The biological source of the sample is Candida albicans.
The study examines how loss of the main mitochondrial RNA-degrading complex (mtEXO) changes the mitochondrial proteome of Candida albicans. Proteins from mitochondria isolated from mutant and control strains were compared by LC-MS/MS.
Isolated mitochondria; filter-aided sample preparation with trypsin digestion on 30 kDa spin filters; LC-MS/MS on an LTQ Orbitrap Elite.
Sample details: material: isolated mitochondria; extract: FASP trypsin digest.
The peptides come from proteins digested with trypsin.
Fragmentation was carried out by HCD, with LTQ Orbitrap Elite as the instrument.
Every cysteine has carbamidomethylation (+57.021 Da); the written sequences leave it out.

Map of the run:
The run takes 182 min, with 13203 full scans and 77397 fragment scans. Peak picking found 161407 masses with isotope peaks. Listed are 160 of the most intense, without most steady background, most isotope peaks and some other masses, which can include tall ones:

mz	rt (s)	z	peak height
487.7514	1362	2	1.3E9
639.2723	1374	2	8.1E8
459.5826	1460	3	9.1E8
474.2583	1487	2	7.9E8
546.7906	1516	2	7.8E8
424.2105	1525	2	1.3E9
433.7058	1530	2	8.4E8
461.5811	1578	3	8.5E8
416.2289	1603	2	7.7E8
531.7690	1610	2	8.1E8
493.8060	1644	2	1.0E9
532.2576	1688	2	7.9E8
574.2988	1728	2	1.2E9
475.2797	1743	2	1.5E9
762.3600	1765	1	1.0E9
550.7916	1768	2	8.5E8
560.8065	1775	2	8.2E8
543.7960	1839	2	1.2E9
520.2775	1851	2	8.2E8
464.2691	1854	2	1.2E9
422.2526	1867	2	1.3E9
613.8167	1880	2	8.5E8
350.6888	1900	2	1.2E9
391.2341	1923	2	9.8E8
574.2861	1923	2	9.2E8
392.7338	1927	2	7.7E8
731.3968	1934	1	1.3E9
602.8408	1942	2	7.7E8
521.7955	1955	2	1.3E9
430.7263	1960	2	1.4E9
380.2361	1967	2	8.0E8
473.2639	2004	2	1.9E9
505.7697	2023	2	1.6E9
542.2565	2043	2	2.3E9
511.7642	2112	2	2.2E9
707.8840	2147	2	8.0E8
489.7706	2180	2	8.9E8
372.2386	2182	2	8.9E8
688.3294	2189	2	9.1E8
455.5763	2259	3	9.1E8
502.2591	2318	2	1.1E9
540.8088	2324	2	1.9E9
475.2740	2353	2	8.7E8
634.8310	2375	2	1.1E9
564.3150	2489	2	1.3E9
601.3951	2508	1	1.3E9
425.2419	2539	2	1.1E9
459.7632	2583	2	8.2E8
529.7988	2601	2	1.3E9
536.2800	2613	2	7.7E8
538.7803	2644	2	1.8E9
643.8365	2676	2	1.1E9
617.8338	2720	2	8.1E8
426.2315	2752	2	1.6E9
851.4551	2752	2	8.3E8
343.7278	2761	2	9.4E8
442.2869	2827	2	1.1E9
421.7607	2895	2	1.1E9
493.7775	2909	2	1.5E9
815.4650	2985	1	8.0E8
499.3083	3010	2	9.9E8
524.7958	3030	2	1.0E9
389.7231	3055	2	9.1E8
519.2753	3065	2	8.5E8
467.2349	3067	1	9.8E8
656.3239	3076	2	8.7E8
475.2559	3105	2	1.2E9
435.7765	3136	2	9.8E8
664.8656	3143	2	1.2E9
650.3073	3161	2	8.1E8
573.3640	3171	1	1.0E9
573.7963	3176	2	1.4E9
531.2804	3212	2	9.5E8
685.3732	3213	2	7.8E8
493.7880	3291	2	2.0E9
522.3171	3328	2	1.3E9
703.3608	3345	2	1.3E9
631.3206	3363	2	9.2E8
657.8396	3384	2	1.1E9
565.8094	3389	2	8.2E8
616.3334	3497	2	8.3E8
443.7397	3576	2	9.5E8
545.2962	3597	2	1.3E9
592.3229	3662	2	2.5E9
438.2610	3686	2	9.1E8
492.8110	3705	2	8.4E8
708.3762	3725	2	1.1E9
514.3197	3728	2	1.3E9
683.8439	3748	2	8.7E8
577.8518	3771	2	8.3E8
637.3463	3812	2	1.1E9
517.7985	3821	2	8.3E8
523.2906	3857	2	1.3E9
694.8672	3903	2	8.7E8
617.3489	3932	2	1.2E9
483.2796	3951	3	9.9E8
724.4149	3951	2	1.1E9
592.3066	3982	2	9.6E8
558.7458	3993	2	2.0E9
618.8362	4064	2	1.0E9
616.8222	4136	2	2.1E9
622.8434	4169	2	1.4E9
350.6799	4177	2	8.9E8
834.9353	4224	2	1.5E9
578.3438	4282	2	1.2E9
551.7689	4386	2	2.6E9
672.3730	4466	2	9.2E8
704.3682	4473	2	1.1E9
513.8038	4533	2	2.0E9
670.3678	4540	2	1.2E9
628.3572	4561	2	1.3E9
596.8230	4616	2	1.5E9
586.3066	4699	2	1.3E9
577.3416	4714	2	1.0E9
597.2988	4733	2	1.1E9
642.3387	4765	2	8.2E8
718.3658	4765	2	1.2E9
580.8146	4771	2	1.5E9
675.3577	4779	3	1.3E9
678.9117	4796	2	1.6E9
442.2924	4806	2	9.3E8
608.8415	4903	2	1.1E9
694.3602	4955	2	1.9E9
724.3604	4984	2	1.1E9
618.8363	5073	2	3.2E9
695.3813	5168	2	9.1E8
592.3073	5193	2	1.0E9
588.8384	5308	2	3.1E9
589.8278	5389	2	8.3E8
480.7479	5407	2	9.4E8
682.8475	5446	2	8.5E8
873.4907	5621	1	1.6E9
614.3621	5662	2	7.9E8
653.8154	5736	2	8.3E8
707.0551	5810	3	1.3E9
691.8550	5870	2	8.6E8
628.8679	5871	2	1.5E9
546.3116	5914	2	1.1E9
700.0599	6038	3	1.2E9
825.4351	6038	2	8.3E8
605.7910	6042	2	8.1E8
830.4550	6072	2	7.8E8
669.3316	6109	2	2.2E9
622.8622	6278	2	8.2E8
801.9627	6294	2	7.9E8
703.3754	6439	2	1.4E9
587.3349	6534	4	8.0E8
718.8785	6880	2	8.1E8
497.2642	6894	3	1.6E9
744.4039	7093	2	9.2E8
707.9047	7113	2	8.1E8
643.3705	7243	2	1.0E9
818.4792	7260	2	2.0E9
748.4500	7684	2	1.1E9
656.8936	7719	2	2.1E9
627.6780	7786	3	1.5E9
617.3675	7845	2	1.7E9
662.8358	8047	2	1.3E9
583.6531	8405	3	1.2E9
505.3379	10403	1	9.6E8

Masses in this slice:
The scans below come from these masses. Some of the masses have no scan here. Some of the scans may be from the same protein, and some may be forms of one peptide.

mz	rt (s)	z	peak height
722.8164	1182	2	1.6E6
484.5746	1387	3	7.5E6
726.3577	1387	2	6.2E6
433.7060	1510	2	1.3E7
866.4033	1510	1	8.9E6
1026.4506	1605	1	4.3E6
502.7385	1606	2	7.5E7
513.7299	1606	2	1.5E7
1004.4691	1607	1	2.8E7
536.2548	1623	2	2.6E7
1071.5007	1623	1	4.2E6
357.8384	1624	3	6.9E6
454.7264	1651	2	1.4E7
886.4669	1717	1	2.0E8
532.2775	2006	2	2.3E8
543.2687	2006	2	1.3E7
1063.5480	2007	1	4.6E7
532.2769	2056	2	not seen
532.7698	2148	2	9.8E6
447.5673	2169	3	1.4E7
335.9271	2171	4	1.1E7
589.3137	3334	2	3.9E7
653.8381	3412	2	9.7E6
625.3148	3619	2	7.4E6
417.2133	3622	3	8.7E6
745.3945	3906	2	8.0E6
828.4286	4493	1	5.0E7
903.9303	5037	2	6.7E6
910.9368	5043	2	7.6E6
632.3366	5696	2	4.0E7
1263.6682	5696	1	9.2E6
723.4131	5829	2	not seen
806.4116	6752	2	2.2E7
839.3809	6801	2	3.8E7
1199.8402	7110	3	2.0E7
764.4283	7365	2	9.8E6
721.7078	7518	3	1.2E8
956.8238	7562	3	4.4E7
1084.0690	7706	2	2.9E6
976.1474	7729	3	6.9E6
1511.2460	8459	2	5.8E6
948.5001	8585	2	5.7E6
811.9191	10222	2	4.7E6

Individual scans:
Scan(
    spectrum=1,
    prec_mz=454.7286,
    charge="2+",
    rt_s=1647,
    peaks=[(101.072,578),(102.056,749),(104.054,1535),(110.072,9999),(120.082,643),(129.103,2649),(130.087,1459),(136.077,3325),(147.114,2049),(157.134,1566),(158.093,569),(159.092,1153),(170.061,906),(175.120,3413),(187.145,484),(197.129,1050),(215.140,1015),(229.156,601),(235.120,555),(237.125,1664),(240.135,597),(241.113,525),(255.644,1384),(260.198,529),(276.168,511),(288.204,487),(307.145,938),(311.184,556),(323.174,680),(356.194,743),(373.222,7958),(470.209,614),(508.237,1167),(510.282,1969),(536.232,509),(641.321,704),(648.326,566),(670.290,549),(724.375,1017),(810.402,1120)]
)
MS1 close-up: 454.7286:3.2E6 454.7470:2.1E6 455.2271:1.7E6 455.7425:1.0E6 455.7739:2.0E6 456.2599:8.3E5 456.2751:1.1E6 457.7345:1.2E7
Possible peptides:
1) (pyro)-QGVMHPTR [0.99]
From: Small ribosomal subunit protein eS6 (RPS6A, A0A1D8PL99)
Peak labels:
  101.072 immonium Q
  104.054 immonium M
  110.072 immonium H
  158.093 y1-NH3
  175.120 y1
  235.120 int HP
  240.135 a3
  255.644 y4++
  276.168 y2
  356.194 y3-NH3
  373.222 y3
  508.237 a5
  510.282 y4
  536.232 b5
  641.321 y5

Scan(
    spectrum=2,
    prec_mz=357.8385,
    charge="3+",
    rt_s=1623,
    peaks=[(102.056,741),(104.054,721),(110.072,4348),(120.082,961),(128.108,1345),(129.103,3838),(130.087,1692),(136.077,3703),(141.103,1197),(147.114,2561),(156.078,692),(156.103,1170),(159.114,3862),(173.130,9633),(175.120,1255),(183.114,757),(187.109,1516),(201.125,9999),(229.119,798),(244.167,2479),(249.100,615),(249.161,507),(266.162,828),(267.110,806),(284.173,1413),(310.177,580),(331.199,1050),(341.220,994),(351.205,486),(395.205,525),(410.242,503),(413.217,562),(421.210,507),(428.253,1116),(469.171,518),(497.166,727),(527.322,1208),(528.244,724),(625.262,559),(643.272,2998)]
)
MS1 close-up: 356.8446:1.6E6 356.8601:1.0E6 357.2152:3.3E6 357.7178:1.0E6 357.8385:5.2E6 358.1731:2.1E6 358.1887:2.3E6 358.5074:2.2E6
Possible peptides:
1) SIDIDDEHK [0.99]
From: Small ribosomal subunit protein eS6 (RPS6A, A0A1D8PL99)
Peak labels:
  102.056 immonium E
  110.072 immonium H
  129.103 y1-H2O
  130.087 y1-NH3
  147.114 y1
  173.130 a2
  183.114 b2-H2O
  201.125 b2
  229.119 int ID
  249.100 int EH-H2O
  266.162 y2-H2O
  267.110 int EH
  284.173 y2
  395.205 y3-H2O
  413.217 y3
  497.166 int DDEH
  528.244 y4
  625.262 y5-H2O
  643.272 y5

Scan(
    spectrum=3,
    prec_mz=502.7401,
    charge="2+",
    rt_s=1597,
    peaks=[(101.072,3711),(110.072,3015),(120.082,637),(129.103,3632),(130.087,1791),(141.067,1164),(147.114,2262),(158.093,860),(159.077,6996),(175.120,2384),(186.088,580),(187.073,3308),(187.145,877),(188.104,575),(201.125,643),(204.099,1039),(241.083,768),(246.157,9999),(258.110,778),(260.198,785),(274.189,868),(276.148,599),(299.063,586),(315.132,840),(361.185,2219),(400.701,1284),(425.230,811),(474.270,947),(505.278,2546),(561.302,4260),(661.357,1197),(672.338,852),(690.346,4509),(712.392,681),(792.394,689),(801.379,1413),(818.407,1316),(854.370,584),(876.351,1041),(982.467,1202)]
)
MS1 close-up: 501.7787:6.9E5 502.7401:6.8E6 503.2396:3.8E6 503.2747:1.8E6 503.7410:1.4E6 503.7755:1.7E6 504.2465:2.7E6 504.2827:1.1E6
Possible peptides:
1) DAQESLDAR [0.99]
From: Mitochondrial intermembrane space import and assembly protein 40 (MIA40, O94030)
Peak labels:
  101.072 immonium Q
  158.093 y1-NH3
  159.077 a2
  175.120 y1
  187.073 b2
  201.125 int SL
  246.157 y2
  258.110 int QE
  315.132 b3
  361.185 y3
  400.701 y7-H2O++
  474.270 y4
  561.302 y5
  672.338 y6-H2O
  690.346 y6
  801.379 y7-NH3
  818.407 y7

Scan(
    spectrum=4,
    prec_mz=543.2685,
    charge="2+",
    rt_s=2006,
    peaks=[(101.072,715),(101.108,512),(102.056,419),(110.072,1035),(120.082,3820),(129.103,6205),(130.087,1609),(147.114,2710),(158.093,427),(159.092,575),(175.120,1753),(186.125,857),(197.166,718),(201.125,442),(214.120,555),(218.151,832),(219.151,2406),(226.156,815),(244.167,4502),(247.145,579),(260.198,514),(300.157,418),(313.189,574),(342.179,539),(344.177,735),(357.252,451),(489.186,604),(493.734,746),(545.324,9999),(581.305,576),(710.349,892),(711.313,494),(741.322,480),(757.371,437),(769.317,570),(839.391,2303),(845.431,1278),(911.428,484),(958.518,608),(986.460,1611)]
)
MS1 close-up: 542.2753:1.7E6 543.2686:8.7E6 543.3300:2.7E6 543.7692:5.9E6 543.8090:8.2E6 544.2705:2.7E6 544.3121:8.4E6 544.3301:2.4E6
Possible peptides:
1) VFEEGNAVAK and a sodium ion in place of a proton (+21.982 Da), position not fixed by the fragments [0.90]
From: Mitochondrial intermembrane space import and assembly protein 40 (MIA40, O94030)
Peak labels:
  101.108 immonium K
  102.056 immonium E
  120.082 immonium F
  129.103 y1-H2O
  130.087 y1-NH3
  147.114 y1
  201.125 y2-NH3
  218.151 y2
  219.151 a2
  247.145 b2
  342.179 int GNAV
  493.734 y9++
  710.349 y7
  741.322 a7
  769.317 b7
  839.391 y8
  986.460 y9

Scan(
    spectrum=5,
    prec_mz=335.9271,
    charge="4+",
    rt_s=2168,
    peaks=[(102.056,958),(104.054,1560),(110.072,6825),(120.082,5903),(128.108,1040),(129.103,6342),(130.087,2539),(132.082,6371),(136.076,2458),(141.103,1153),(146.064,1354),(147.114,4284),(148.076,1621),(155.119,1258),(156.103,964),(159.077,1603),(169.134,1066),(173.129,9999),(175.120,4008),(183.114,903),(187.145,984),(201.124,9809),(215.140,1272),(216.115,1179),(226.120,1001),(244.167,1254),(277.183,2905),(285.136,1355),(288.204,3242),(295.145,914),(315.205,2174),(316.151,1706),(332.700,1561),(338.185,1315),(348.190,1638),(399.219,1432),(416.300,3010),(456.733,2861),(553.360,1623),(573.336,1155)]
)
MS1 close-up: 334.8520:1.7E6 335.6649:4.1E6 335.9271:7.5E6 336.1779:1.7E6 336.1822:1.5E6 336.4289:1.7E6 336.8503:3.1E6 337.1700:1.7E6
Relative to scan 2, the neutral mass is about 269.19 Da heavier. Recurring here: that scan's b2. Moved by the same mass: scan 2's y1 to 416.300 (y3 here), y2 to 553.360 (y4 here).
Possible peptides:
1) SIDIDDEHKLR [0.99]
From: Small ribosomal subunit protein eS6 (RPS6A, A0A1D8PL99)
Peak labels:
  102.056 immonium E
  110.072 immonium H
  173.129 a2
  175.120 y1
  183.114 b2-H2O
  201.124 b2
  277.183 y4++
  288.204 y2
  316.151 b3
  332.700 y5-H2O++
  399.219 y6++
  416.300 y3
  456.733 y7++
  553.360 y4

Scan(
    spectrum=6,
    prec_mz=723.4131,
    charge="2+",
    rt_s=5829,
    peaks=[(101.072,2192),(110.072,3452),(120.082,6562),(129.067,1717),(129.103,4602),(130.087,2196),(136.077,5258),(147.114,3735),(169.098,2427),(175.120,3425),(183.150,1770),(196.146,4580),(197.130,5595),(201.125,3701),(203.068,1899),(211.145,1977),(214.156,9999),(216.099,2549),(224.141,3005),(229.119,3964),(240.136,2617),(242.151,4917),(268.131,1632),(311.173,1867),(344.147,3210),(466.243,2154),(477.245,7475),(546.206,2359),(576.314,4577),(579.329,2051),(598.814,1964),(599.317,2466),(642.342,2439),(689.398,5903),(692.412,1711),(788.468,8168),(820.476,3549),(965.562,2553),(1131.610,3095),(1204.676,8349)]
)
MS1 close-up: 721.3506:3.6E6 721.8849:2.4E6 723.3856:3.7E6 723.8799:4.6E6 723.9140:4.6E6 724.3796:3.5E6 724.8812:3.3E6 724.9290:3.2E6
Possible peptides:
1) QLPSTVQIIGYAR [0.99]
From: Glucose-6-phosphate 1-dehydrogenase (ZWF1, A0A1D8PEG2)
Peak labels:
  101.072 a1
  136.077 immonium Y
  175.120 y1
  214.156 a2
  224.141 b2-H2O
  242.151 b2
  466.243 y4
  579.329 y5
  692.412 y6
  820.476 y7
  1204.676 y11
Apparently also in the isolation window: SDIDDIVLVGGSTR (2+), giving b2 203.068, y5 477.245, b5 546.206, y6 576.314, y7 689.398, y8 788.468, y11 1131.610

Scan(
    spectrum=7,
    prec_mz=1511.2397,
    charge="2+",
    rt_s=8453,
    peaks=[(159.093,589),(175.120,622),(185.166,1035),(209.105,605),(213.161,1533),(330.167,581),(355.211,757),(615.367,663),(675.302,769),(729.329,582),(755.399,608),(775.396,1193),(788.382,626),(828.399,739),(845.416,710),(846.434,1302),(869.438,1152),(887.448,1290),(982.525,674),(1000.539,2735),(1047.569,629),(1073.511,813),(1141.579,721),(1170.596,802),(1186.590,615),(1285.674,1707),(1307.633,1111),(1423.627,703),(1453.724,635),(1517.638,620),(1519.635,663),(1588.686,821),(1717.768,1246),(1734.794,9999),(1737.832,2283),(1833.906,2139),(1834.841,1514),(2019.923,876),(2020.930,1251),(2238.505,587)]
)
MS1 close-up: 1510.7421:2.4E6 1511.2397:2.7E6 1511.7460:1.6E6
Possible peptides: unassigned

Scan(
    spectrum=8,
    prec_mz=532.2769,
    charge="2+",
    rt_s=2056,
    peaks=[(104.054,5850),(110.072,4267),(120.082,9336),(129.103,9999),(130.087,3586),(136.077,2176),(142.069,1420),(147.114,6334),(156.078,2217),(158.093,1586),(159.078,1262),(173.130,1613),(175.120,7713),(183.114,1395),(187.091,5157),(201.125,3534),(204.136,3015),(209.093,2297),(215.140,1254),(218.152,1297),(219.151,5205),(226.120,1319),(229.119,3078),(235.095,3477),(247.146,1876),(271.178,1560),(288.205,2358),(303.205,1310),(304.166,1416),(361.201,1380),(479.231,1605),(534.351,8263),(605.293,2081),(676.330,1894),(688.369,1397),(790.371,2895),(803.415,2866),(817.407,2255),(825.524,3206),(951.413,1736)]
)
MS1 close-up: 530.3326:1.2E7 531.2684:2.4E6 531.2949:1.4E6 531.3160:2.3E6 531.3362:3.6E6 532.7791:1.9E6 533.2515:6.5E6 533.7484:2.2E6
Against scan 4, the neutral mass is about 21.98 Da lighter. Shared peaks include scan 4's b2, y1 and y2. Shifted by that mass: scan 4's y7 to 688.369, y8 to 817.407.
Possible peptides:
1) VFEEGNAVAK [0.90]
From: Mitochondrial intermembrane space import and assembly protein 40 (MIA40, O94030)
Peak labels:
  120.082 immonium F
  129.103 y1-H2O
  130.087 y1-NH3
  147.114 y1
  201.125 y2-NH3
  218.152 y2
  219.151 a2
  247.146 b2
  688.369 y7
  817.407 y8

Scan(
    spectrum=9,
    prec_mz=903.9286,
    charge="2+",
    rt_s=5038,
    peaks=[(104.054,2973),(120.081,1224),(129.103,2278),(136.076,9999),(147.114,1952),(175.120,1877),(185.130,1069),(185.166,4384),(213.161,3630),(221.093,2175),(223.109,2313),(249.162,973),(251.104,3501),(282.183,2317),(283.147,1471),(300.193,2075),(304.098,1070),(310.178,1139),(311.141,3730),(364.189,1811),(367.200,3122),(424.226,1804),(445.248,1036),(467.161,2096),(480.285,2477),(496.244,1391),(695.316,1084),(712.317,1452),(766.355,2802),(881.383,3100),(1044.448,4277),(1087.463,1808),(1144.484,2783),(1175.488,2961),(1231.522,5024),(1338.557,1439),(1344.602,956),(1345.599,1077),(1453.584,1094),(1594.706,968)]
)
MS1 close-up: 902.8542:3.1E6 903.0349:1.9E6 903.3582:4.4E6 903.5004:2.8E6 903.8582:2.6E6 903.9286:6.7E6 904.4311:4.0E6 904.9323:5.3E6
Possible peptides:
1) LVSYISGPYDTDEGYK [0.99]
From: Glucose-6-phosphate 1-dehydrogenase (ZWF1, A0A1D8PEG2)
Peak labels:
  129.103 y1-H2O
  136.076 immonium Y
  147.114 y1
  185.166 a2
  213.161 b2
  221.093 int GY
  223.109 int SY-CO
  251.104 int SY
  282.183 b3-H2O
  300.193 b3
  310.178 y2
  364.189 int SYI
  367.200 y3
  445.248 b4-H2O
  496.244 y4
  712.317 y6
  1087.463 y9
  1144.484 y10
  1231.522 y11
  1344.602 y12
  1345.599 y12 M+1
  1594.706 y14

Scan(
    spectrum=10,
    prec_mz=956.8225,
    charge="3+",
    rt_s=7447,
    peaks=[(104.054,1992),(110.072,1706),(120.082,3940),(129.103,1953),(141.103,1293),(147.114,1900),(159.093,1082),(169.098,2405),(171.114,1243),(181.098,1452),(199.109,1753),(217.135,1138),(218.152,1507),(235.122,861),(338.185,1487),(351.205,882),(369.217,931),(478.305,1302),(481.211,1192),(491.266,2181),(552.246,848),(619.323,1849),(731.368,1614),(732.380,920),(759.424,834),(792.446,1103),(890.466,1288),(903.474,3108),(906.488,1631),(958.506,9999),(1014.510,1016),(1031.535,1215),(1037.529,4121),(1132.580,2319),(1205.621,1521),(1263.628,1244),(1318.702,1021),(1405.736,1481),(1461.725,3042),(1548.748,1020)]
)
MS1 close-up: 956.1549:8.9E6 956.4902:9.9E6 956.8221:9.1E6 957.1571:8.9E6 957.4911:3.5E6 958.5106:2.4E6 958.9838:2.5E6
Possible peptides: unknown
Part of the spectrum fits: FPPHTVINMPALSPTMTQGNIQSWAK (3+), giving y1 147.114, y5 619.323, y8 903.474, b8 906.488, b9 1037.529, y10 1132.580, b11 1205.621, b12 1318.702, b13 1405.736, y13 1461.725, y14 1548.748

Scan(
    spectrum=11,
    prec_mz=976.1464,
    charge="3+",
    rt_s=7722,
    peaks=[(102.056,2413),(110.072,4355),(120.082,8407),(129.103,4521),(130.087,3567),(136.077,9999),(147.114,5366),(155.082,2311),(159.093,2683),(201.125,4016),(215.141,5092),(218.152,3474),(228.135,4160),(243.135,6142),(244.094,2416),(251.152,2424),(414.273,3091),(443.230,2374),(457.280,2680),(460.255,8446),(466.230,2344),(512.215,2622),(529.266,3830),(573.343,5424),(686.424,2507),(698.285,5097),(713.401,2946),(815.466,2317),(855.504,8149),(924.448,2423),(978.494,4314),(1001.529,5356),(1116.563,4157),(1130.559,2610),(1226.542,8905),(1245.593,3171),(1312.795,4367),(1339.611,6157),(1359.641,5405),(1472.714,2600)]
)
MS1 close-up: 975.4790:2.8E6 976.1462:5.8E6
Possible peptides:
1) YLNEHGYIFSDPGTYQWPLTSPNVK [0.60]
From: Glucose-6-phosphate 1-dehydrogenase (ZWF1, A0A1D8PEG2), if the peptide is right
Peak labels:
  102.056 immonium E
  110.072 immonium H
  120.082 immonium F
  129.103 y1-H2O
  130.087 y1-NH3
  136.077 immonium Y
  147.114 y1
  159.093 immonium W
  457.280 y4
  855.504 y8
  1226.542 b21-H2O++
  1339.611 b11

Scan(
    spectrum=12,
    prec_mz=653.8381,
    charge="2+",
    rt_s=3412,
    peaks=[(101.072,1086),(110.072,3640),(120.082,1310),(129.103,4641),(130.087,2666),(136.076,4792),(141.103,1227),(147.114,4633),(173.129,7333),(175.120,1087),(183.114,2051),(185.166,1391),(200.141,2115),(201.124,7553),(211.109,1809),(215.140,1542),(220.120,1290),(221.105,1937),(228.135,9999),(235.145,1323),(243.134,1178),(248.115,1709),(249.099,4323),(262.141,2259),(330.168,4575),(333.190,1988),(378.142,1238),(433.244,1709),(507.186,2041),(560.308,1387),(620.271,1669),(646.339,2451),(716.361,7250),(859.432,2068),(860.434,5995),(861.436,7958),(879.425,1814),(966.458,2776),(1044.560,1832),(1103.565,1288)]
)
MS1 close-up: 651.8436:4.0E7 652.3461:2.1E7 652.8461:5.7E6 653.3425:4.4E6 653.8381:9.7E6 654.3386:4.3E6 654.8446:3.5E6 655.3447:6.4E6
Possible peptides:
1) LNISYPAN(deam)GTQK [0.95]
From: Small ribosomal subunit protein eS6 (RPS6A, A0A1D8PL99)
Peak labels:
  101.072 immonium Q
  129.103 y1-H2O
  130.087 y1-NH3
  136.076 immonium Y
  147.114 y1
  200.141 a2
  211.109 b2-NH3
  228.135 b2
  433.244 y4
  716.361 y7
  879.425 y8
  966.458 y9

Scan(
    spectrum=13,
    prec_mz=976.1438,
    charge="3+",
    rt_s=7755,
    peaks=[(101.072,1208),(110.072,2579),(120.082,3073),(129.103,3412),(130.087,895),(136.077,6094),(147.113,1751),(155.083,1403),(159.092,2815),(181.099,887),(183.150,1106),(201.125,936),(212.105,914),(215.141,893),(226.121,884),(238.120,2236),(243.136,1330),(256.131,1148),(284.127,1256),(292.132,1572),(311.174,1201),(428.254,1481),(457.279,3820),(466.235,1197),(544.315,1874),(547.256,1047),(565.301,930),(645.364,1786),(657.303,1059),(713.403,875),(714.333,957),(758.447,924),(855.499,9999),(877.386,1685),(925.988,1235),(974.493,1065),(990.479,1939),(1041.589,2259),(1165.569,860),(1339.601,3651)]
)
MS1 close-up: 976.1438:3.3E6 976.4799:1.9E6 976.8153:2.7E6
Possible peptides:
1) YLNEHGYIFSDPGTYQWPLTSPNVK [0.99]
From: Glucose-6-phosphate 1-dehydrogenase (ZWF1, A0A1D8PEG2)
Peak labels:
  101.072 immonium Q
  110.072 immonium H
  120.082 immonium F
  129.103 y1-H2O
  130.087 y1-NH3
  136.077 immonium Y
  147.113 y1
  155.083 int PG
  159.092 immonium W
  212.105 int PN
  215.141 int LT
  238.120 int PGT-H2O
  256.131 int PGT
  292.132 int YQ
  311.174 int PNV
  428.254 y8++
  457.279 y4
  544.315 y5
  547.256 int PGTYQ
  645.364 y6
  657.303 b5
  714.333 b6
  758.447 y7
  855.499 y8
  877.386 b7
  990.479 b8
  1041.589 y9
  1339.601 b11

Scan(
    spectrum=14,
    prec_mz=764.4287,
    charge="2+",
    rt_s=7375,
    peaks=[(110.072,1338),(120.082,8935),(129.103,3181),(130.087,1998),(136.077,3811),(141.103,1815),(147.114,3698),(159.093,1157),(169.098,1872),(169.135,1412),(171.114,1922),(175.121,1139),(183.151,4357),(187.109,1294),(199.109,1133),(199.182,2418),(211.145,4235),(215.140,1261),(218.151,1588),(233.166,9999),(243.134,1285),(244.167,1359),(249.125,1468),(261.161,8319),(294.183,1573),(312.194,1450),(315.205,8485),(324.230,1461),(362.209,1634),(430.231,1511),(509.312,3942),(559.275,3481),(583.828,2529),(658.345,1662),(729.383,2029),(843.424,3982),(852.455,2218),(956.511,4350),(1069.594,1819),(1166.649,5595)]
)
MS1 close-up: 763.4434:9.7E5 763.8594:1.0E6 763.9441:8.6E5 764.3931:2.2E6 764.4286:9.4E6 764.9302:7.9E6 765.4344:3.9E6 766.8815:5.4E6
Possible peptides:
1) LFTPLLNAVEDPAK [0.99]
From: Glucose-6-phosphate 1-dehydrogenase (ZWF1, A0A1D8PEG2)
Peak labels:
  120.082 immonium F
  129.103 y1-H2O
  130.087 y1-NH3
  141.103 int PA-CO
  147.114 y1
  169.098 int PA
  171.114 int AV
  183.151 int PL-CO
  199.109 int TP
  211.145 int PL
  218.151 y2
  233.166 a2
  249.125 int FT
  261.161 b2
  294.183 int TPL-H2O
  312.194 int TPL
  315.205 y3
  324.230 int PLL
  362.209 b3
  430.231 y4
  509.312 int PLLNA
  559.275 y5
  583.828 y11++
  658.345 y6
  729.383 y7
  843.424 y8
  956.511 y9
  1069.594 y10
  1166.649 y11

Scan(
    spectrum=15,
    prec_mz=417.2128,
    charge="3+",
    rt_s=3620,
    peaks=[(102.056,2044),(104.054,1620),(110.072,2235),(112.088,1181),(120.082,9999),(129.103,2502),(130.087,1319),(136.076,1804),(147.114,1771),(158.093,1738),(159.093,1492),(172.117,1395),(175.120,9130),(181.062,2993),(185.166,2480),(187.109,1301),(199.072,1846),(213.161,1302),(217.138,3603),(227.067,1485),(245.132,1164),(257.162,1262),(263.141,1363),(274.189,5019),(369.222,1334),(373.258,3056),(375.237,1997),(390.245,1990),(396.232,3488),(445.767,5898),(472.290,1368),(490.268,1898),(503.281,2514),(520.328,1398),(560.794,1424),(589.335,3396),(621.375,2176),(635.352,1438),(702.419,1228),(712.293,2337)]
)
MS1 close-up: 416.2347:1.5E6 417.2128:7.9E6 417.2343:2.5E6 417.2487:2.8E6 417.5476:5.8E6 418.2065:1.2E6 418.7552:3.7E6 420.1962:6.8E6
Possible peptides:
1) EDDVRDFVVR [0.99]
From: Small ribosomal subunit protein eS6 (RPS6A, A0A1D8PL99)
Peak labels:
  102.056 a1
  112.088 immonium R-NH3
  120.082 immonium F
  158.093 y1-NH3
  175.120 y1
  227.067 b2-H2O
  257.162 y2-NH3
  274.189 y2
  373.258 y3
  396.232 y6++
  445.767 y7++
  503.281 y8++
  520.328 y4
  560.794 y9++
  635.352 y5
  712.293 b6-H2O

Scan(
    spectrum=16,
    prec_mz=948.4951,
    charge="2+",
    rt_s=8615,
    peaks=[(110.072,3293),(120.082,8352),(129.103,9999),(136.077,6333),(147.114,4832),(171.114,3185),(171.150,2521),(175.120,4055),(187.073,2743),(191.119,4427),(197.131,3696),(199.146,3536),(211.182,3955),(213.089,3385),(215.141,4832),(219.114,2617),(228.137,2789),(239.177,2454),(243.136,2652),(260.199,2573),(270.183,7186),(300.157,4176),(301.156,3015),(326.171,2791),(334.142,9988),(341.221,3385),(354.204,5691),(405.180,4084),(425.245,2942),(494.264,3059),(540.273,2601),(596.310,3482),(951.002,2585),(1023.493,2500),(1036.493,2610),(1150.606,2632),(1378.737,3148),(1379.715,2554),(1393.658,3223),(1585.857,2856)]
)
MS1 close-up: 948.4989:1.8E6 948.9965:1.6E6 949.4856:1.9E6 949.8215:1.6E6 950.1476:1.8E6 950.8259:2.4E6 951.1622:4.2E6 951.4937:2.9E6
Possible peptides:
1) AFDAIDINDVILGQYTK [0.90]
From: Glucose-6-phosphate 1-dehydrogenase (ZWF1, A0A1D8PEG2)
Peak labels:
  120.082 immonium F
  129.103 y1-H2O
  136.077 immonium Y
  147.114 y1
  191.119 a2
  219.114 b2
  300.157 int DAI
  334.142 b3
  405.180 b4
  596.310 y5
  1378.737 y12

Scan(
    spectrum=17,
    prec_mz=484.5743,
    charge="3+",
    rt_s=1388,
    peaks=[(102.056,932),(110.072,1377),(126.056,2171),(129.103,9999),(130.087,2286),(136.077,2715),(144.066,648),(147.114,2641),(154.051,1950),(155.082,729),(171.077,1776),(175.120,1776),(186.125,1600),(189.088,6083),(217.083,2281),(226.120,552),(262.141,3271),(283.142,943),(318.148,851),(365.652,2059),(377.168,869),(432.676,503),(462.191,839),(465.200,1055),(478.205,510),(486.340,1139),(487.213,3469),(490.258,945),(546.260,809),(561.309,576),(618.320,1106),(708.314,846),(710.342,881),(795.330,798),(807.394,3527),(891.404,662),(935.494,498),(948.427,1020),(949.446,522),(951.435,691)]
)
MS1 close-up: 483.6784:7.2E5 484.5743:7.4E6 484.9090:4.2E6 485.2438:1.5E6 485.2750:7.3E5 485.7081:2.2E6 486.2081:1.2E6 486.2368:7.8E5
Possible peptides:
1) SEDGKKPGYLDDK [0.99]
From: Glucose-6-phosphate 1-dehydrogenase (ZWF1, A0A1D8PEG2)
Peak labels:
  102.056 immonium E
  129.103 y1-H2O
  130.087 y1-NH3
  136.077 immonium Y
  147.114 y1
  189.088 y3++
  217.083 b2
  262.141 y2
  318.148 int PGY
  377.168 y3
  490.258 y4
  546.260 int PGYLD
  618.320 y11++
  710.342 y6
  807.394 y7
  935.494 y8

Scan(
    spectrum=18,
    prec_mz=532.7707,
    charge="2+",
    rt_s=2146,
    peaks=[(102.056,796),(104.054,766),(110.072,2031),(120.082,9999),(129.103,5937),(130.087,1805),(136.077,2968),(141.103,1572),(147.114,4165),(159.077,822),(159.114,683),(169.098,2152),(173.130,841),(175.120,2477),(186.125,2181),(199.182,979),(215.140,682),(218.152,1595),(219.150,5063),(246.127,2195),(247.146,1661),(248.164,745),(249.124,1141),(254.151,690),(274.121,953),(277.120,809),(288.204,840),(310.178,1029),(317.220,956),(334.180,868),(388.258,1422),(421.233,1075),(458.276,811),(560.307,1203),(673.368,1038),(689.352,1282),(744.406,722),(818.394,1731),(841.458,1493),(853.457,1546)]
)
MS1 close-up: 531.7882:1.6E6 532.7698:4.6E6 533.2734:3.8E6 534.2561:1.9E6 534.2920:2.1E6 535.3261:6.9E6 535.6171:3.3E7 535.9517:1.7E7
Relative to scan 8, this peptide measures about 0.99 Da heavier. Recurring here: scan 8's b2, y1 and y2. Moved by the same mass: scan 8's y7 to 689.352, y8 to 818.394.
Possible peptides:
1) VFEEGN(deam)AVAK [0.98]
From: Mitochondrial intermembrane space import and assembly protein 40 (MIA40, O94030)
Peak labels:
  102.056 immonium E
  120.082 immonium F
  129.103 y1-H2O
  130.087 y1-NH3
  147.114 y1
  218.152 y2
  219.150 a2
  247.146 b2
  249.124 int FE-CO
  277.120 int FE
  317.220 y3
  388.258 y4
  560.307 y6
  689.352 y7
  818.394 y8

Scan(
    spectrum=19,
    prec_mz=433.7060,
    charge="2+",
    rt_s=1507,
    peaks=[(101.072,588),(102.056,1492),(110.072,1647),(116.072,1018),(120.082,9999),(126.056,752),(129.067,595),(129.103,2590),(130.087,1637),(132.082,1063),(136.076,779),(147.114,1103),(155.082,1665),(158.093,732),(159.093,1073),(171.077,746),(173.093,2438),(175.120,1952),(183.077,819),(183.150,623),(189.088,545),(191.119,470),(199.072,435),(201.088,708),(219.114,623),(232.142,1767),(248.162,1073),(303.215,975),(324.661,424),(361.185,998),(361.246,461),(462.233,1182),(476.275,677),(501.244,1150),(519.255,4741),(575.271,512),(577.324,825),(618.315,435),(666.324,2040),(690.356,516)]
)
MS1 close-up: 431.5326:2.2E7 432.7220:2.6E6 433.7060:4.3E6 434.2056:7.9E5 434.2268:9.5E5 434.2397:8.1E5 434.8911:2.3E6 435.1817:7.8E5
Possible peptides:
1) EAFGTEGR [0.99]
From: Glucose-6-phosphate 1-dehydrogenase (ZWF1, A0A1D8PEG2)
Peak labels:
  102.056 a1
  120.082 immonium F
  158.093 y1-NH3
  173.093 a2
  175.120 y1
  183.077 b2-H2O
  191.119 int AF-CO
  201.088 b2
  219.114 int AF
  232.142 y2
  324.661 y6-H2O++
  361.185 y3
  462.233 y4
  501.244 y5-H2O
  519.255 y5
  666.324 y6

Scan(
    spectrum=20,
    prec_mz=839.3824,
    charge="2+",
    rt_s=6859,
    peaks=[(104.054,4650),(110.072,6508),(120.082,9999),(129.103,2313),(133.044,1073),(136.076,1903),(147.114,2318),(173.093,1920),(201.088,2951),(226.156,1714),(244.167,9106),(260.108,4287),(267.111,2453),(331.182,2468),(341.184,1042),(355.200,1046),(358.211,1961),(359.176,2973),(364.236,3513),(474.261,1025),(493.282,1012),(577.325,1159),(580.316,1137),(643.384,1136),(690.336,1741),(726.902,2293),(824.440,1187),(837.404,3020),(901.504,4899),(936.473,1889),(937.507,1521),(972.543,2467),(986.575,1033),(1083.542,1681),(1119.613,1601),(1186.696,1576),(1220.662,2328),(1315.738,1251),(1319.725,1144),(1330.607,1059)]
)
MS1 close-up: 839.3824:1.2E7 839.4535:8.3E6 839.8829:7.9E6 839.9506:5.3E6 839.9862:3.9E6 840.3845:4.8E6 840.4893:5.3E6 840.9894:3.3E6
Possible peptides:
1) EAFSCFVFSETEPK [0.99]
From: Mitochondrial intermembrane space import and assembly protein 40 (MIA40, O94030)
Peak labels:
  120.082 immonium F
  129.103 y1-H2O
  133.044 immonium C(cam)
  147.114 y1
  173.093 a2
  201.088 b2
  226.156 y2-H2O
  244.167 y2
  355.200 y3-H2O
  474.261 y4
  690.336 y6
  837.404 y7
  936.473 y8
  1083.542 y9
  1330.607 y11
Apparently also in the isolation window: LLHESLMLVTALNPK (2+), giving y3 358.211, b3 364.236, b4 493.282, b5 580.316, y6 643.384, b7 824.440, y9 986.575, y11 1186.696, y12 1315.738

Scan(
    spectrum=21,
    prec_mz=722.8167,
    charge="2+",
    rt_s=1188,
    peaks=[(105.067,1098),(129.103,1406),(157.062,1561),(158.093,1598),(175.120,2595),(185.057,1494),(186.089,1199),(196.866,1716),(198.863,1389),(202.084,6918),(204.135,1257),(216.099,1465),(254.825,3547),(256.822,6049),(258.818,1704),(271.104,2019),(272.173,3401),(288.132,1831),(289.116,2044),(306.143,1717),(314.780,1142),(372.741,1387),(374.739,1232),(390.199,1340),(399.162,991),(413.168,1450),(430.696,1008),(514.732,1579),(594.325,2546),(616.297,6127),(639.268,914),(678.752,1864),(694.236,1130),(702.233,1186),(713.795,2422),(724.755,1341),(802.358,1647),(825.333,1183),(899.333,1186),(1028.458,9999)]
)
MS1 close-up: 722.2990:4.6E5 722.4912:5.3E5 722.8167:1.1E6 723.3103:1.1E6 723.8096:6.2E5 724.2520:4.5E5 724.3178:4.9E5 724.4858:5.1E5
Possible peptides:
1) SNSQPEGEPEGEGK [0.99]
From: Mitochondrial intermembrane space import and assembly protein 40 (MIA40, O94030)
Peak labels:
  129.103 y1-H2O
  185.057 b2-NH3
  202.084 b2
  204.135 y2
  216.099 int SQ
  271.104 b3-H2O
  289.116 b3
  390.199 y4
  399.162 b4-H2O
  413.168 int PEGE
  514.732 y10++
  616.297 y6
  639.268 int PEGEPE
  802.358 y8
  1028.458 y10

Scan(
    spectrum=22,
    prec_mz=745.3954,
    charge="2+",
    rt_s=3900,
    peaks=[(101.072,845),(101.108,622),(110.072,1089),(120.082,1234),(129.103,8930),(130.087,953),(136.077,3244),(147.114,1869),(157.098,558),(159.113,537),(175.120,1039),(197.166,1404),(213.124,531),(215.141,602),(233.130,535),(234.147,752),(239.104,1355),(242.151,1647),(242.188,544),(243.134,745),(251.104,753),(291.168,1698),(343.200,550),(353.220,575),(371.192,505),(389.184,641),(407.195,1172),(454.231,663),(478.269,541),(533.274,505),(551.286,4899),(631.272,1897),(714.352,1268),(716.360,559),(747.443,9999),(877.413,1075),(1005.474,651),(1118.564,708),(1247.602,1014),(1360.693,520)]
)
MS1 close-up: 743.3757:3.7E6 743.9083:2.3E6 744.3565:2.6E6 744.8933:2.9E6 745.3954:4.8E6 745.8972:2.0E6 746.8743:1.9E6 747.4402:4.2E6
Possible peptides:
1) KIELQYYPYGSK with an M+1 precursor [0.99]
From: Glucose-6-phosphate 1-dehydrogenase (ZWF1, A0A1D8PEG2)
Peak labels:
  101.072 immonium Q
  101.108 a1
  129.103 y1-H2O
  130.087 y1-NH3
  136.077 immonium Y
  147.114 y1
  234.147 y2
  242.188 b2
  291.168 y3
  353.220 b3-H2O
  371.192 int ELQ
  454.231 y4
  533.274 y5-H2O
  551.286 y5
  714.352 y6
  877.413 y7
  1005.474 y8
  1118.564 y9
  1247.602 y10
  1360.693 y11

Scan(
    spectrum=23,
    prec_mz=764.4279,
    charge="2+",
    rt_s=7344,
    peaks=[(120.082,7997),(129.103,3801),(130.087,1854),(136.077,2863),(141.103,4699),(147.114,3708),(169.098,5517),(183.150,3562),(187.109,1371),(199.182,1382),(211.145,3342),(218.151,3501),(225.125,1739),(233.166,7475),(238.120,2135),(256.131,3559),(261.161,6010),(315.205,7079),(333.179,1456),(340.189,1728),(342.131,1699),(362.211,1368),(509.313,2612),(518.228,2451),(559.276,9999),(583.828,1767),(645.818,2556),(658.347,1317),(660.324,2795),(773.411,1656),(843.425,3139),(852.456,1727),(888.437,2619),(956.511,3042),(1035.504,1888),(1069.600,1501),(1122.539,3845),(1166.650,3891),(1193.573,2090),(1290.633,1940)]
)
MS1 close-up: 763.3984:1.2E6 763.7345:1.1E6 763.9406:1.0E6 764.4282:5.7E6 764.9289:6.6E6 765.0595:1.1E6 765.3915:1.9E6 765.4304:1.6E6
The same precursor as scan 14. Shared peaks include scan 14's y3, y5, y6, y8, y9, y10, y11 and y11++.
Possible peptides:
1) LFTPLLNAVEDPAK [0.99]
From: Glucose-6-phosphate 1-dehydrogenase (ZWF1, A0A1D8PEG2)
Peak labels:
  120.082 immonium F
  129.103 y1-H2O
  130.087 y1-NH3
  141.103 int PA-CO
  147.114 y1
  169.098 int PA
  183.150 int PL-CO
  211.145 int PL
  218.151 y2
  233.166 a2
  261.161 b2
  315.205 y3
  342.131 int EDP
  362.211 b3
  509.313 int PLLNA
  559.276 y5
  583.828 y11++
  658.347 y6
  843.425 y8
  956.511 y9
  1069.600 y10
  1166.650 y11

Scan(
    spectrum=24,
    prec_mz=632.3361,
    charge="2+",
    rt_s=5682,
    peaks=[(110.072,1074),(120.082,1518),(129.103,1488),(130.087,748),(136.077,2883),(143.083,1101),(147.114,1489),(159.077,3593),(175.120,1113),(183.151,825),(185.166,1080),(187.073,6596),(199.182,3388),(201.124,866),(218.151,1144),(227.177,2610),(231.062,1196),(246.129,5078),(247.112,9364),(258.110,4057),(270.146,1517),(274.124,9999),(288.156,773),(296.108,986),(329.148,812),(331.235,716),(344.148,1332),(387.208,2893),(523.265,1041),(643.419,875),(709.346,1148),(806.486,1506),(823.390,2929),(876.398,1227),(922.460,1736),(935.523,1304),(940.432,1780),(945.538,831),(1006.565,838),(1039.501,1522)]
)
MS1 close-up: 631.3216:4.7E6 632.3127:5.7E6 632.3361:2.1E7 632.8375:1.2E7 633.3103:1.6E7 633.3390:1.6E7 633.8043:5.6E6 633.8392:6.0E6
Possible peptides:
1) DAAAEYAQLLAK [0.99]
From: Small ribosomal subunit protein eS6 (RPS6A, A0A1D8PL99)
Peak labels:
  129.103 y1-H2O
  130.087 y1-NH3
  136.077 immonium Y
  147.114 y1
  159.077 a2
  187.073 b2
  201.124 y2-NH3
  218.151 y2
  258.110 b3
  329.148 b4
  331.235 y3
  643.419 y6
  806.486 y7
  935.523 y8
  1006.565 y9
Apparently also in the isolation window: DDIVNWANYR (2+), giving y1 175.120, b2 231.062, b3 344.148, y4 523.265, y5 709.346, y6 823.390, y7 922.460

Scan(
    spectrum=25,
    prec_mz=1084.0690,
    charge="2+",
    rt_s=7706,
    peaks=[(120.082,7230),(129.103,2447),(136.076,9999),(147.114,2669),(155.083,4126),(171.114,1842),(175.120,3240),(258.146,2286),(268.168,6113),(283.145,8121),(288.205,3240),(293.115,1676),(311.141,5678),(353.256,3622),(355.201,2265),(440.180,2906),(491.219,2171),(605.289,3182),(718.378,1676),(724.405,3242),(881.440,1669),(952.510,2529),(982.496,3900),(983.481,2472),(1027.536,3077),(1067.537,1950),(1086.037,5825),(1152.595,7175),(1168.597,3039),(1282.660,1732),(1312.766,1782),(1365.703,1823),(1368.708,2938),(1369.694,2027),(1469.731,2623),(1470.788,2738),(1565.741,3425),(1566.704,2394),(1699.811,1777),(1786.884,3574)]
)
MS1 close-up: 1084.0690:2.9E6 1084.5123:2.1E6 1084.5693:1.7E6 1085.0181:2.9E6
Possible peptides:
1) IPGISTETSLTDLDLTYATR [0.99]
From: Glucose-6-phosphate 1-dehydrogenase (ZWF1, A0A1D8PEG2)
Peak labels:
  136.076 immonium Y
  175.120 y1
  258.146 int GIS
  268.168 b3
  355.201 int PGIS
  724.405 y6
  952.510 y8
  1027.536 y19++
  1067.537 y9
  1168.597 y10
  1368.708 y12
  1469.731 y13
  1699.811 y15
  1786.884 y16

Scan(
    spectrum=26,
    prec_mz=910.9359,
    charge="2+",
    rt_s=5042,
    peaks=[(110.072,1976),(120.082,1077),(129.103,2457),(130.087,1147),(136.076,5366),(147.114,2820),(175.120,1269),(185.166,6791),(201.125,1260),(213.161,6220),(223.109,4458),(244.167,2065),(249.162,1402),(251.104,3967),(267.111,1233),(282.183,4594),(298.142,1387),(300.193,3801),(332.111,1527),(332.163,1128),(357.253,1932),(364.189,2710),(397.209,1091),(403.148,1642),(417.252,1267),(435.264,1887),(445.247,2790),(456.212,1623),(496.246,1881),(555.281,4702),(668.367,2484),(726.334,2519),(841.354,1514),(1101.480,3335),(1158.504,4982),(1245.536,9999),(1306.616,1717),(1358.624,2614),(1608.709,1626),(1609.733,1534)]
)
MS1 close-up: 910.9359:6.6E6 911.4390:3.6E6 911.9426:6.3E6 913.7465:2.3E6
Possible peptides: no peptide assigned

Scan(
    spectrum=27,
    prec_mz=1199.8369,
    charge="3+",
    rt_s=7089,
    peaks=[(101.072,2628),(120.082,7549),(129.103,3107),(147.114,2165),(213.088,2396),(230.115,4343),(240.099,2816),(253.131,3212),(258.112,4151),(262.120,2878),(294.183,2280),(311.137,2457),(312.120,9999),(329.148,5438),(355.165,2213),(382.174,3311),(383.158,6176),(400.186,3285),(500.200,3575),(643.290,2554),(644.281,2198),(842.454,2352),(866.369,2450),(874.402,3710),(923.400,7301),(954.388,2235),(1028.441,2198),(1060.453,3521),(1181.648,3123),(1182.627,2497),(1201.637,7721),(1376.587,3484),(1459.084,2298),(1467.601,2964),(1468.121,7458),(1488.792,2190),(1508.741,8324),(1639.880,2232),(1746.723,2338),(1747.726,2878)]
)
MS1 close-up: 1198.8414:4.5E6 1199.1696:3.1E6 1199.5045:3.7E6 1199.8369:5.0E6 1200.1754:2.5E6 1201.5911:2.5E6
Possible peptides:
1) QEAAFNPDTGEIN(deam)WDCPCLGGMAHGPCGEEFK with an M+2 precursor [0.55]
2) QEAAFNPDTGEINWDCPCLGGMAHGPCGEEFK with an M+3 precursor [0.35]
Deamidation and a 13C precursor both add about 1 Da.
From: Mitochondrial intermembrane space import and assembly protein 40 (MIA40, O94030)
Peak labels for the first candidate:
  101.072 a1
  120.082 immonium F
  129.103 y1-H2O
  147.114 y1
  213.088 int PD
  230.115 a2
  240.099 b2-H2O
  258.112 b2
  262.120 int FN
  294.183 y2
  311.137 b3-H2O
  312.120 b3-NH3
  329.148 b3
  382.174 b4-H2O
  383.158 b4-NH3
  400.186 b4
  500.200 int PDTGE
  643.290 b6-H2O
  644.281 b6-NH3
  866.369 y7
  923.400 y8
  1060.453 y9
  1376.587 y13
  1459.084 y26-H2O++
  1468.121 y26++
  1746.723 y16
  1747.726 y16 M+1

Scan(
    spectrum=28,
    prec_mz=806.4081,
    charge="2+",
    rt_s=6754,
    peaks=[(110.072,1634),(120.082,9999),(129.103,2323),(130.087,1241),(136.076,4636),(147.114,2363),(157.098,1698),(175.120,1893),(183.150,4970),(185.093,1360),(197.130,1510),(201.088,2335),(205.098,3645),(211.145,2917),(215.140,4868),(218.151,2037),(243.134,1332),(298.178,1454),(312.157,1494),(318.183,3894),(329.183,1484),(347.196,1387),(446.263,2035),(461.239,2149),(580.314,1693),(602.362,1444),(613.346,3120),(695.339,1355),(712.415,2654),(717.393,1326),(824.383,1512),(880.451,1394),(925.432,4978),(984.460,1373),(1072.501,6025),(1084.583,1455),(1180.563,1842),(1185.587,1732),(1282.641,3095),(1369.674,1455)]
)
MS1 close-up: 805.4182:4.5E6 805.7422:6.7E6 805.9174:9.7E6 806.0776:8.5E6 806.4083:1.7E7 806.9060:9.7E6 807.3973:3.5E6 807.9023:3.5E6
Possible peptides:
1) EISPLFTEDEIYR [0.90]
From: Glucose-6-phosphate 1-dehydrogenase (ZWF1, A0A1D8PEG2)
Peak labels:
  120.082 immonium F
  136.076 immonium Y
  157.098 int SP-CO
  175.120 y1
  183.150 int PL-CO
  185.093 int SP
  211.145 int PL
  215.140 a2
  243.134 b2
  298.178 int ISP
  312.157 b3-H2O
  580.314 y4
  695.339 y5
  824.383 y6
  925.432 y7
  1072.501 y8
  1185.587 y9
  1282.641 y10
  1369.674 y11

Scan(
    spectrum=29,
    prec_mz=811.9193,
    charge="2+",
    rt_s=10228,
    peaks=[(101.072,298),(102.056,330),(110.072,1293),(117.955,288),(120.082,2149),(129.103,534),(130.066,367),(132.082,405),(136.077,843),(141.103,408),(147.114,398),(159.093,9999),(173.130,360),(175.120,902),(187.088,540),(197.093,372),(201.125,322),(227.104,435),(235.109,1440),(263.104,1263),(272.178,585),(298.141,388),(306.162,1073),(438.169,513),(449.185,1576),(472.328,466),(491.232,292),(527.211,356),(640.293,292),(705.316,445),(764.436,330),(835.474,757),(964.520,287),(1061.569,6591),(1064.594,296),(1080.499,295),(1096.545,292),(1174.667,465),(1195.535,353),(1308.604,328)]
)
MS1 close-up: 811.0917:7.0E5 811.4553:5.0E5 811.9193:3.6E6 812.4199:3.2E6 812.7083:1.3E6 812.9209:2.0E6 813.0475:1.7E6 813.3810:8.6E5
Possible peptides:
1) DFWIPEAYEALIR [0.99]
From: Glucose-6-phosphate 1-dehydrogenase (ZWF1, A0A1D8PEG2)
Peak labels:
  102.056 immonium E
  120.082 immonium F
  136.077 immonium Y
  159.093 immonium W
  175.120 y1
  227.104 int PE
  235.109 a2
  263.104 b2
  298.141 int PEA
  449.185 b3
  472.328 y4
  764.436 y6
  835.474 y7
  964.520 y8
  1061.569 y9

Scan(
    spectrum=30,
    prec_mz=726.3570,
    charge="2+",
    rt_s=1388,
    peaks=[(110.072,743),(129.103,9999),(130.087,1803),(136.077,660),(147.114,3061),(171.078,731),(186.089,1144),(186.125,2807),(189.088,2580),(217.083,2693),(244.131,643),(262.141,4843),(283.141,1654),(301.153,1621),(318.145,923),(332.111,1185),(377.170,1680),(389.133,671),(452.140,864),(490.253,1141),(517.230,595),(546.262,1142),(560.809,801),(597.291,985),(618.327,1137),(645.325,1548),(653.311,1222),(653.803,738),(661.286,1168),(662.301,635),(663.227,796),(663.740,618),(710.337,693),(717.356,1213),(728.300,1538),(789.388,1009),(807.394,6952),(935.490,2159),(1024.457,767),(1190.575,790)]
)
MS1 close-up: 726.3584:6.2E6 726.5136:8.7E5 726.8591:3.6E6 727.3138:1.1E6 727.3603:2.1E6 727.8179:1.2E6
Same neutral mass as scan 17, in a different charge state and at about the same time. Recurring here: that scan's y1, y2, y3, y4, y6, y7, y8 and y11++.
Possible peptides:
1) SEDGKKPGYLDDK [0.99]
From: Glucose-6-phosphate 1-dehydrogenase (ZWF1, A0A1D8PEG2)
Peak labels:
  129.103 y1-H2O
  130.087 y1-NH3
  136.077 immonium Y
  147.114 y1
  186.125 int GK
  189.088 a2
  217.083 b2
  244.131 y2-H2O
  262.141 y2
  301.153 int DGK
  318.145 int PGY
  332.111 b3
  377.170 y3
  389.133 b4
  490.253 y4
  517.230 b5
  546.262 int PGYLD
  560.809 y10++
  618.327 y11++
  645.325 b6
  661.286 int PGYLDD
  710.337 y6
  717.356 prec-H2O++
  789.388 y7-H2O
  807.394 y7
  935.490 y8
  1190.575 b11

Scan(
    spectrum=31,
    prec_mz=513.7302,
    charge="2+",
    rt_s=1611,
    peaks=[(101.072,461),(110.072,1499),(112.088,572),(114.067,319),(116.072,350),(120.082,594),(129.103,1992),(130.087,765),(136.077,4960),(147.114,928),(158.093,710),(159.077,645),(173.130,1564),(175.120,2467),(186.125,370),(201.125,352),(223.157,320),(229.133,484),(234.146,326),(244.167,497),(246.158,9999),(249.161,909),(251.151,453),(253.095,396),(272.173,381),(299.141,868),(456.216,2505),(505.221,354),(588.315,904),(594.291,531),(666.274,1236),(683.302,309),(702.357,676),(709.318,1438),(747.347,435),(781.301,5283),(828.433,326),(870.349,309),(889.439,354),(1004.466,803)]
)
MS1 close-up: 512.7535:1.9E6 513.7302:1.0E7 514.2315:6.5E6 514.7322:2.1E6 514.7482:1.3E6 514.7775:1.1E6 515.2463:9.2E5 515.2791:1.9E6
Possible peptides:
1) DAQESLDAR with a sodium ion in place of a proton (+21.982 Da); the site is not settled [0.85]
From: Mitochondrial intermembrane space import and assembly protein 40 (MIA40, O94030)
Peak labels:
  101.072 immonium Q
  112.088 immonium R-NH3
  158.093 y1-NH3
  159.077 a2
  173.130 int SL-CO
  175.120 y1
  201.125 int SL
  229.133 y2-NH3
  246.158 y2
  456.216 y8++
  505.221 prec-NH3++
  666.274 b6
  781.301 b7

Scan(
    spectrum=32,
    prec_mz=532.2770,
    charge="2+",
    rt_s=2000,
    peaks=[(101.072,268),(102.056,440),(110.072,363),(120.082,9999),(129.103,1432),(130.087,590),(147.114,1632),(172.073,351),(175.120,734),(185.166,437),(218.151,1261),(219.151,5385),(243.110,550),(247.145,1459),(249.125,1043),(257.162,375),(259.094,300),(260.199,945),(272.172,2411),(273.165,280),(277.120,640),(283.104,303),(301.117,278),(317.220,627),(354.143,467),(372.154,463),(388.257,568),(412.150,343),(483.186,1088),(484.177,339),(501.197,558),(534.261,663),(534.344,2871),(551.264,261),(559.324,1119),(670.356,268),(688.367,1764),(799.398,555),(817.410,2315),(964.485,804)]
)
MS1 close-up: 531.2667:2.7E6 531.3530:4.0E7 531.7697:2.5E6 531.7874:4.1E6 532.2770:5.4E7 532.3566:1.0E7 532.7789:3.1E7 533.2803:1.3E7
Same precursor as scan 8. Recurring here: that scan's b2, y1, y2, y7 and y8.
Possible peptides:
1) VFEEGNAVAK [0.99]
From: Mitochondrial intermembrane space import and assembly protein 40 (MIA40, O94030)
Peak labels:
  102.056 immonium E
  120.082 immonium F
  129.103 y1-H2O
  130.087 y1-NH3
  147.114 y1
  172.073 int GN
  218.151 y2
  219.151 a2
  243.110 int GNA
  247.145 b2
  249.125 int FE-CO
  259.094 int EE
  277.120 int FE
  283.104 int EGN-H2O
  301.117 int EGN
  317.220 y3
  372.154 int EGNA
  388.257 y4
  559.324 y6
  670.356 y7-H2O
  688.367 y7
  799.398 y8-H2O
  817.410 y8
  964.485 y9

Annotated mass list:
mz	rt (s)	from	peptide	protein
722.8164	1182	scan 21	SNSQPEGEPEGEGK	MIA40
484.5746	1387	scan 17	SEDGKKPGYLDDK	ZWF1
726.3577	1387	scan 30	SEDGKKPGYLDDK	ZWF1
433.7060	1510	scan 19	EAFGTEGR	ZWF1
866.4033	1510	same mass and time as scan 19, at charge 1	EAFGTEGR	ZWF1
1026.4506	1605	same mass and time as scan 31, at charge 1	DAQESLDAR with a sodium ion in place of a proton (+21.982 Da) (unlocalised)	MIA40
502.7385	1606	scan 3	DAQESLDAR	MIA40
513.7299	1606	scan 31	DAQESLDAR, carrying a sodium ion in place of a proton (+21.982 Da) at an undetermined site	MIA40
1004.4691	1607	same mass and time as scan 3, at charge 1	DAQESLDAR	MIA40
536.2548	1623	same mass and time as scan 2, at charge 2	SIDIDDEHK	RPS6A
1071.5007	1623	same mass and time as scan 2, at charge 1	SIDIDDEHK	RPS6A
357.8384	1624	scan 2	SIDIDDEHK	RPS6A
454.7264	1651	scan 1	(pyro)-QGVMHPTR	RPS6A
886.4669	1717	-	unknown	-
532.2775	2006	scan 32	VFEEGNAVAK	MIA40
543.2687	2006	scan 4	VFEEGNAVAK + a sodium ion in place of a proton (+21.982 Da) (site open)	MIA40
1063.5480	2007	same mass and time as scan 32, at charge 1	VFEEGNAVAK	MIA40
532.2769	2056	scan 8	VFEEGNAVAK	MIA40
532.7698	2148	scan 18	VFEEGN(deam)AVAK	MIA40
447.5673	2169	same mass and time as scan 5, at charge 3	SIDIDDEHKLR	RPS6A
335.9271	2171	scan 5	SIDIDDEHKLR	RPS6A
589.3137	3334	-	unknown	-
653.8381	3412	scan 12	LNISYPAN(deam)GTQK	RPS6A
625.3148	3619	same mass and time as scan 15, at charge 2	EDDVRDFVVR	RPS6A
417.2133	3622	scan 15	EDDVRDFVVR	RPS6A
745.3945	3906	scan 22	KIELQYYPYGSK with an M+1 precursor	ZWF1
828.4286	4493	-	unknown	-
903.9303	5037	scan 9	LVSYISGPYDTDEGYK	ZWF1
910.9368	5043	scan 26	unknown	-
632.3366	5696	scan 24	DAAAEYAQLLAK	RPS6A
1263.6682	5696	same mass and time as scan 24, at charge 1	DAAAEYAQLLAK	RPS6A
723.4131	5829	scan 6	QLPSTVQIIGYAR	ZWF1
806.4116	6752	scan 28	EISPLFTEDEIYR	ZWF1
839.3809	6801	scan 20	EAFSCFVFSETEPK	MIA40
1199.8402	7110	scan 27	QEAAFNPDTGEIN(deam)WDCPCLGGMAHGPCGEEFK with an M+2 precursor (uncertain)	MIA40
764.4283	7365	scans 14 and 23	LFTPLLNAVEDPAK	ZWF1
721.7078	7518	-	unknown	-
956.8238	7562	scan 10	unknown	-
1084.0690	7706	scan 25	IPGISTETSLTDLDLTYATR	ZWF1
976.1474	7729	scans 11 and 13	YLNEHGYIFSDPGTYQWPLTSPNVK	ZWF1
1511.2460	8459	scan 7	unknown	-
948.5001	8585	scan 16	AFDAIDINDVILGQYTK	ZWF1
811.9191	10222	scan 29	DFWIPEAYEALIR	ZWF1

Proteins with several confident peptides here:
- Scans 1, 2, 5, 12, 15 and 24: 6 peptides of Small ribosomal subunit protein eS6 (RPS6A, A0A1D8PL99). These scans cover residues 3-25, 65-72, 150-159 and 203-214 of its 236 residues.
- Scans 3, 4, 8, 18, 20, 21, 27, 31 and 32: 5 peptides of Mitochondrial intermembrane space import and assembly protein 40 (MIA40, O94030). These scans cover residues 72-90 and 123-182 of its 252 residues.
- Scans 6, 9, 13, 14, 16, 17, 19, 22, 23, 25, 28, 29 and 30: 11 peptides of Glucose-6-phosphate 1-dehydrogenase (ZWF1, A0A1D8PEG2). These scans cover residues 38-50, 80-95, 172-184, 225-232, 280-309, 390-409, 413-425, 447-472 and 480-504 of its 507 residues. Scan 11 may belong here too.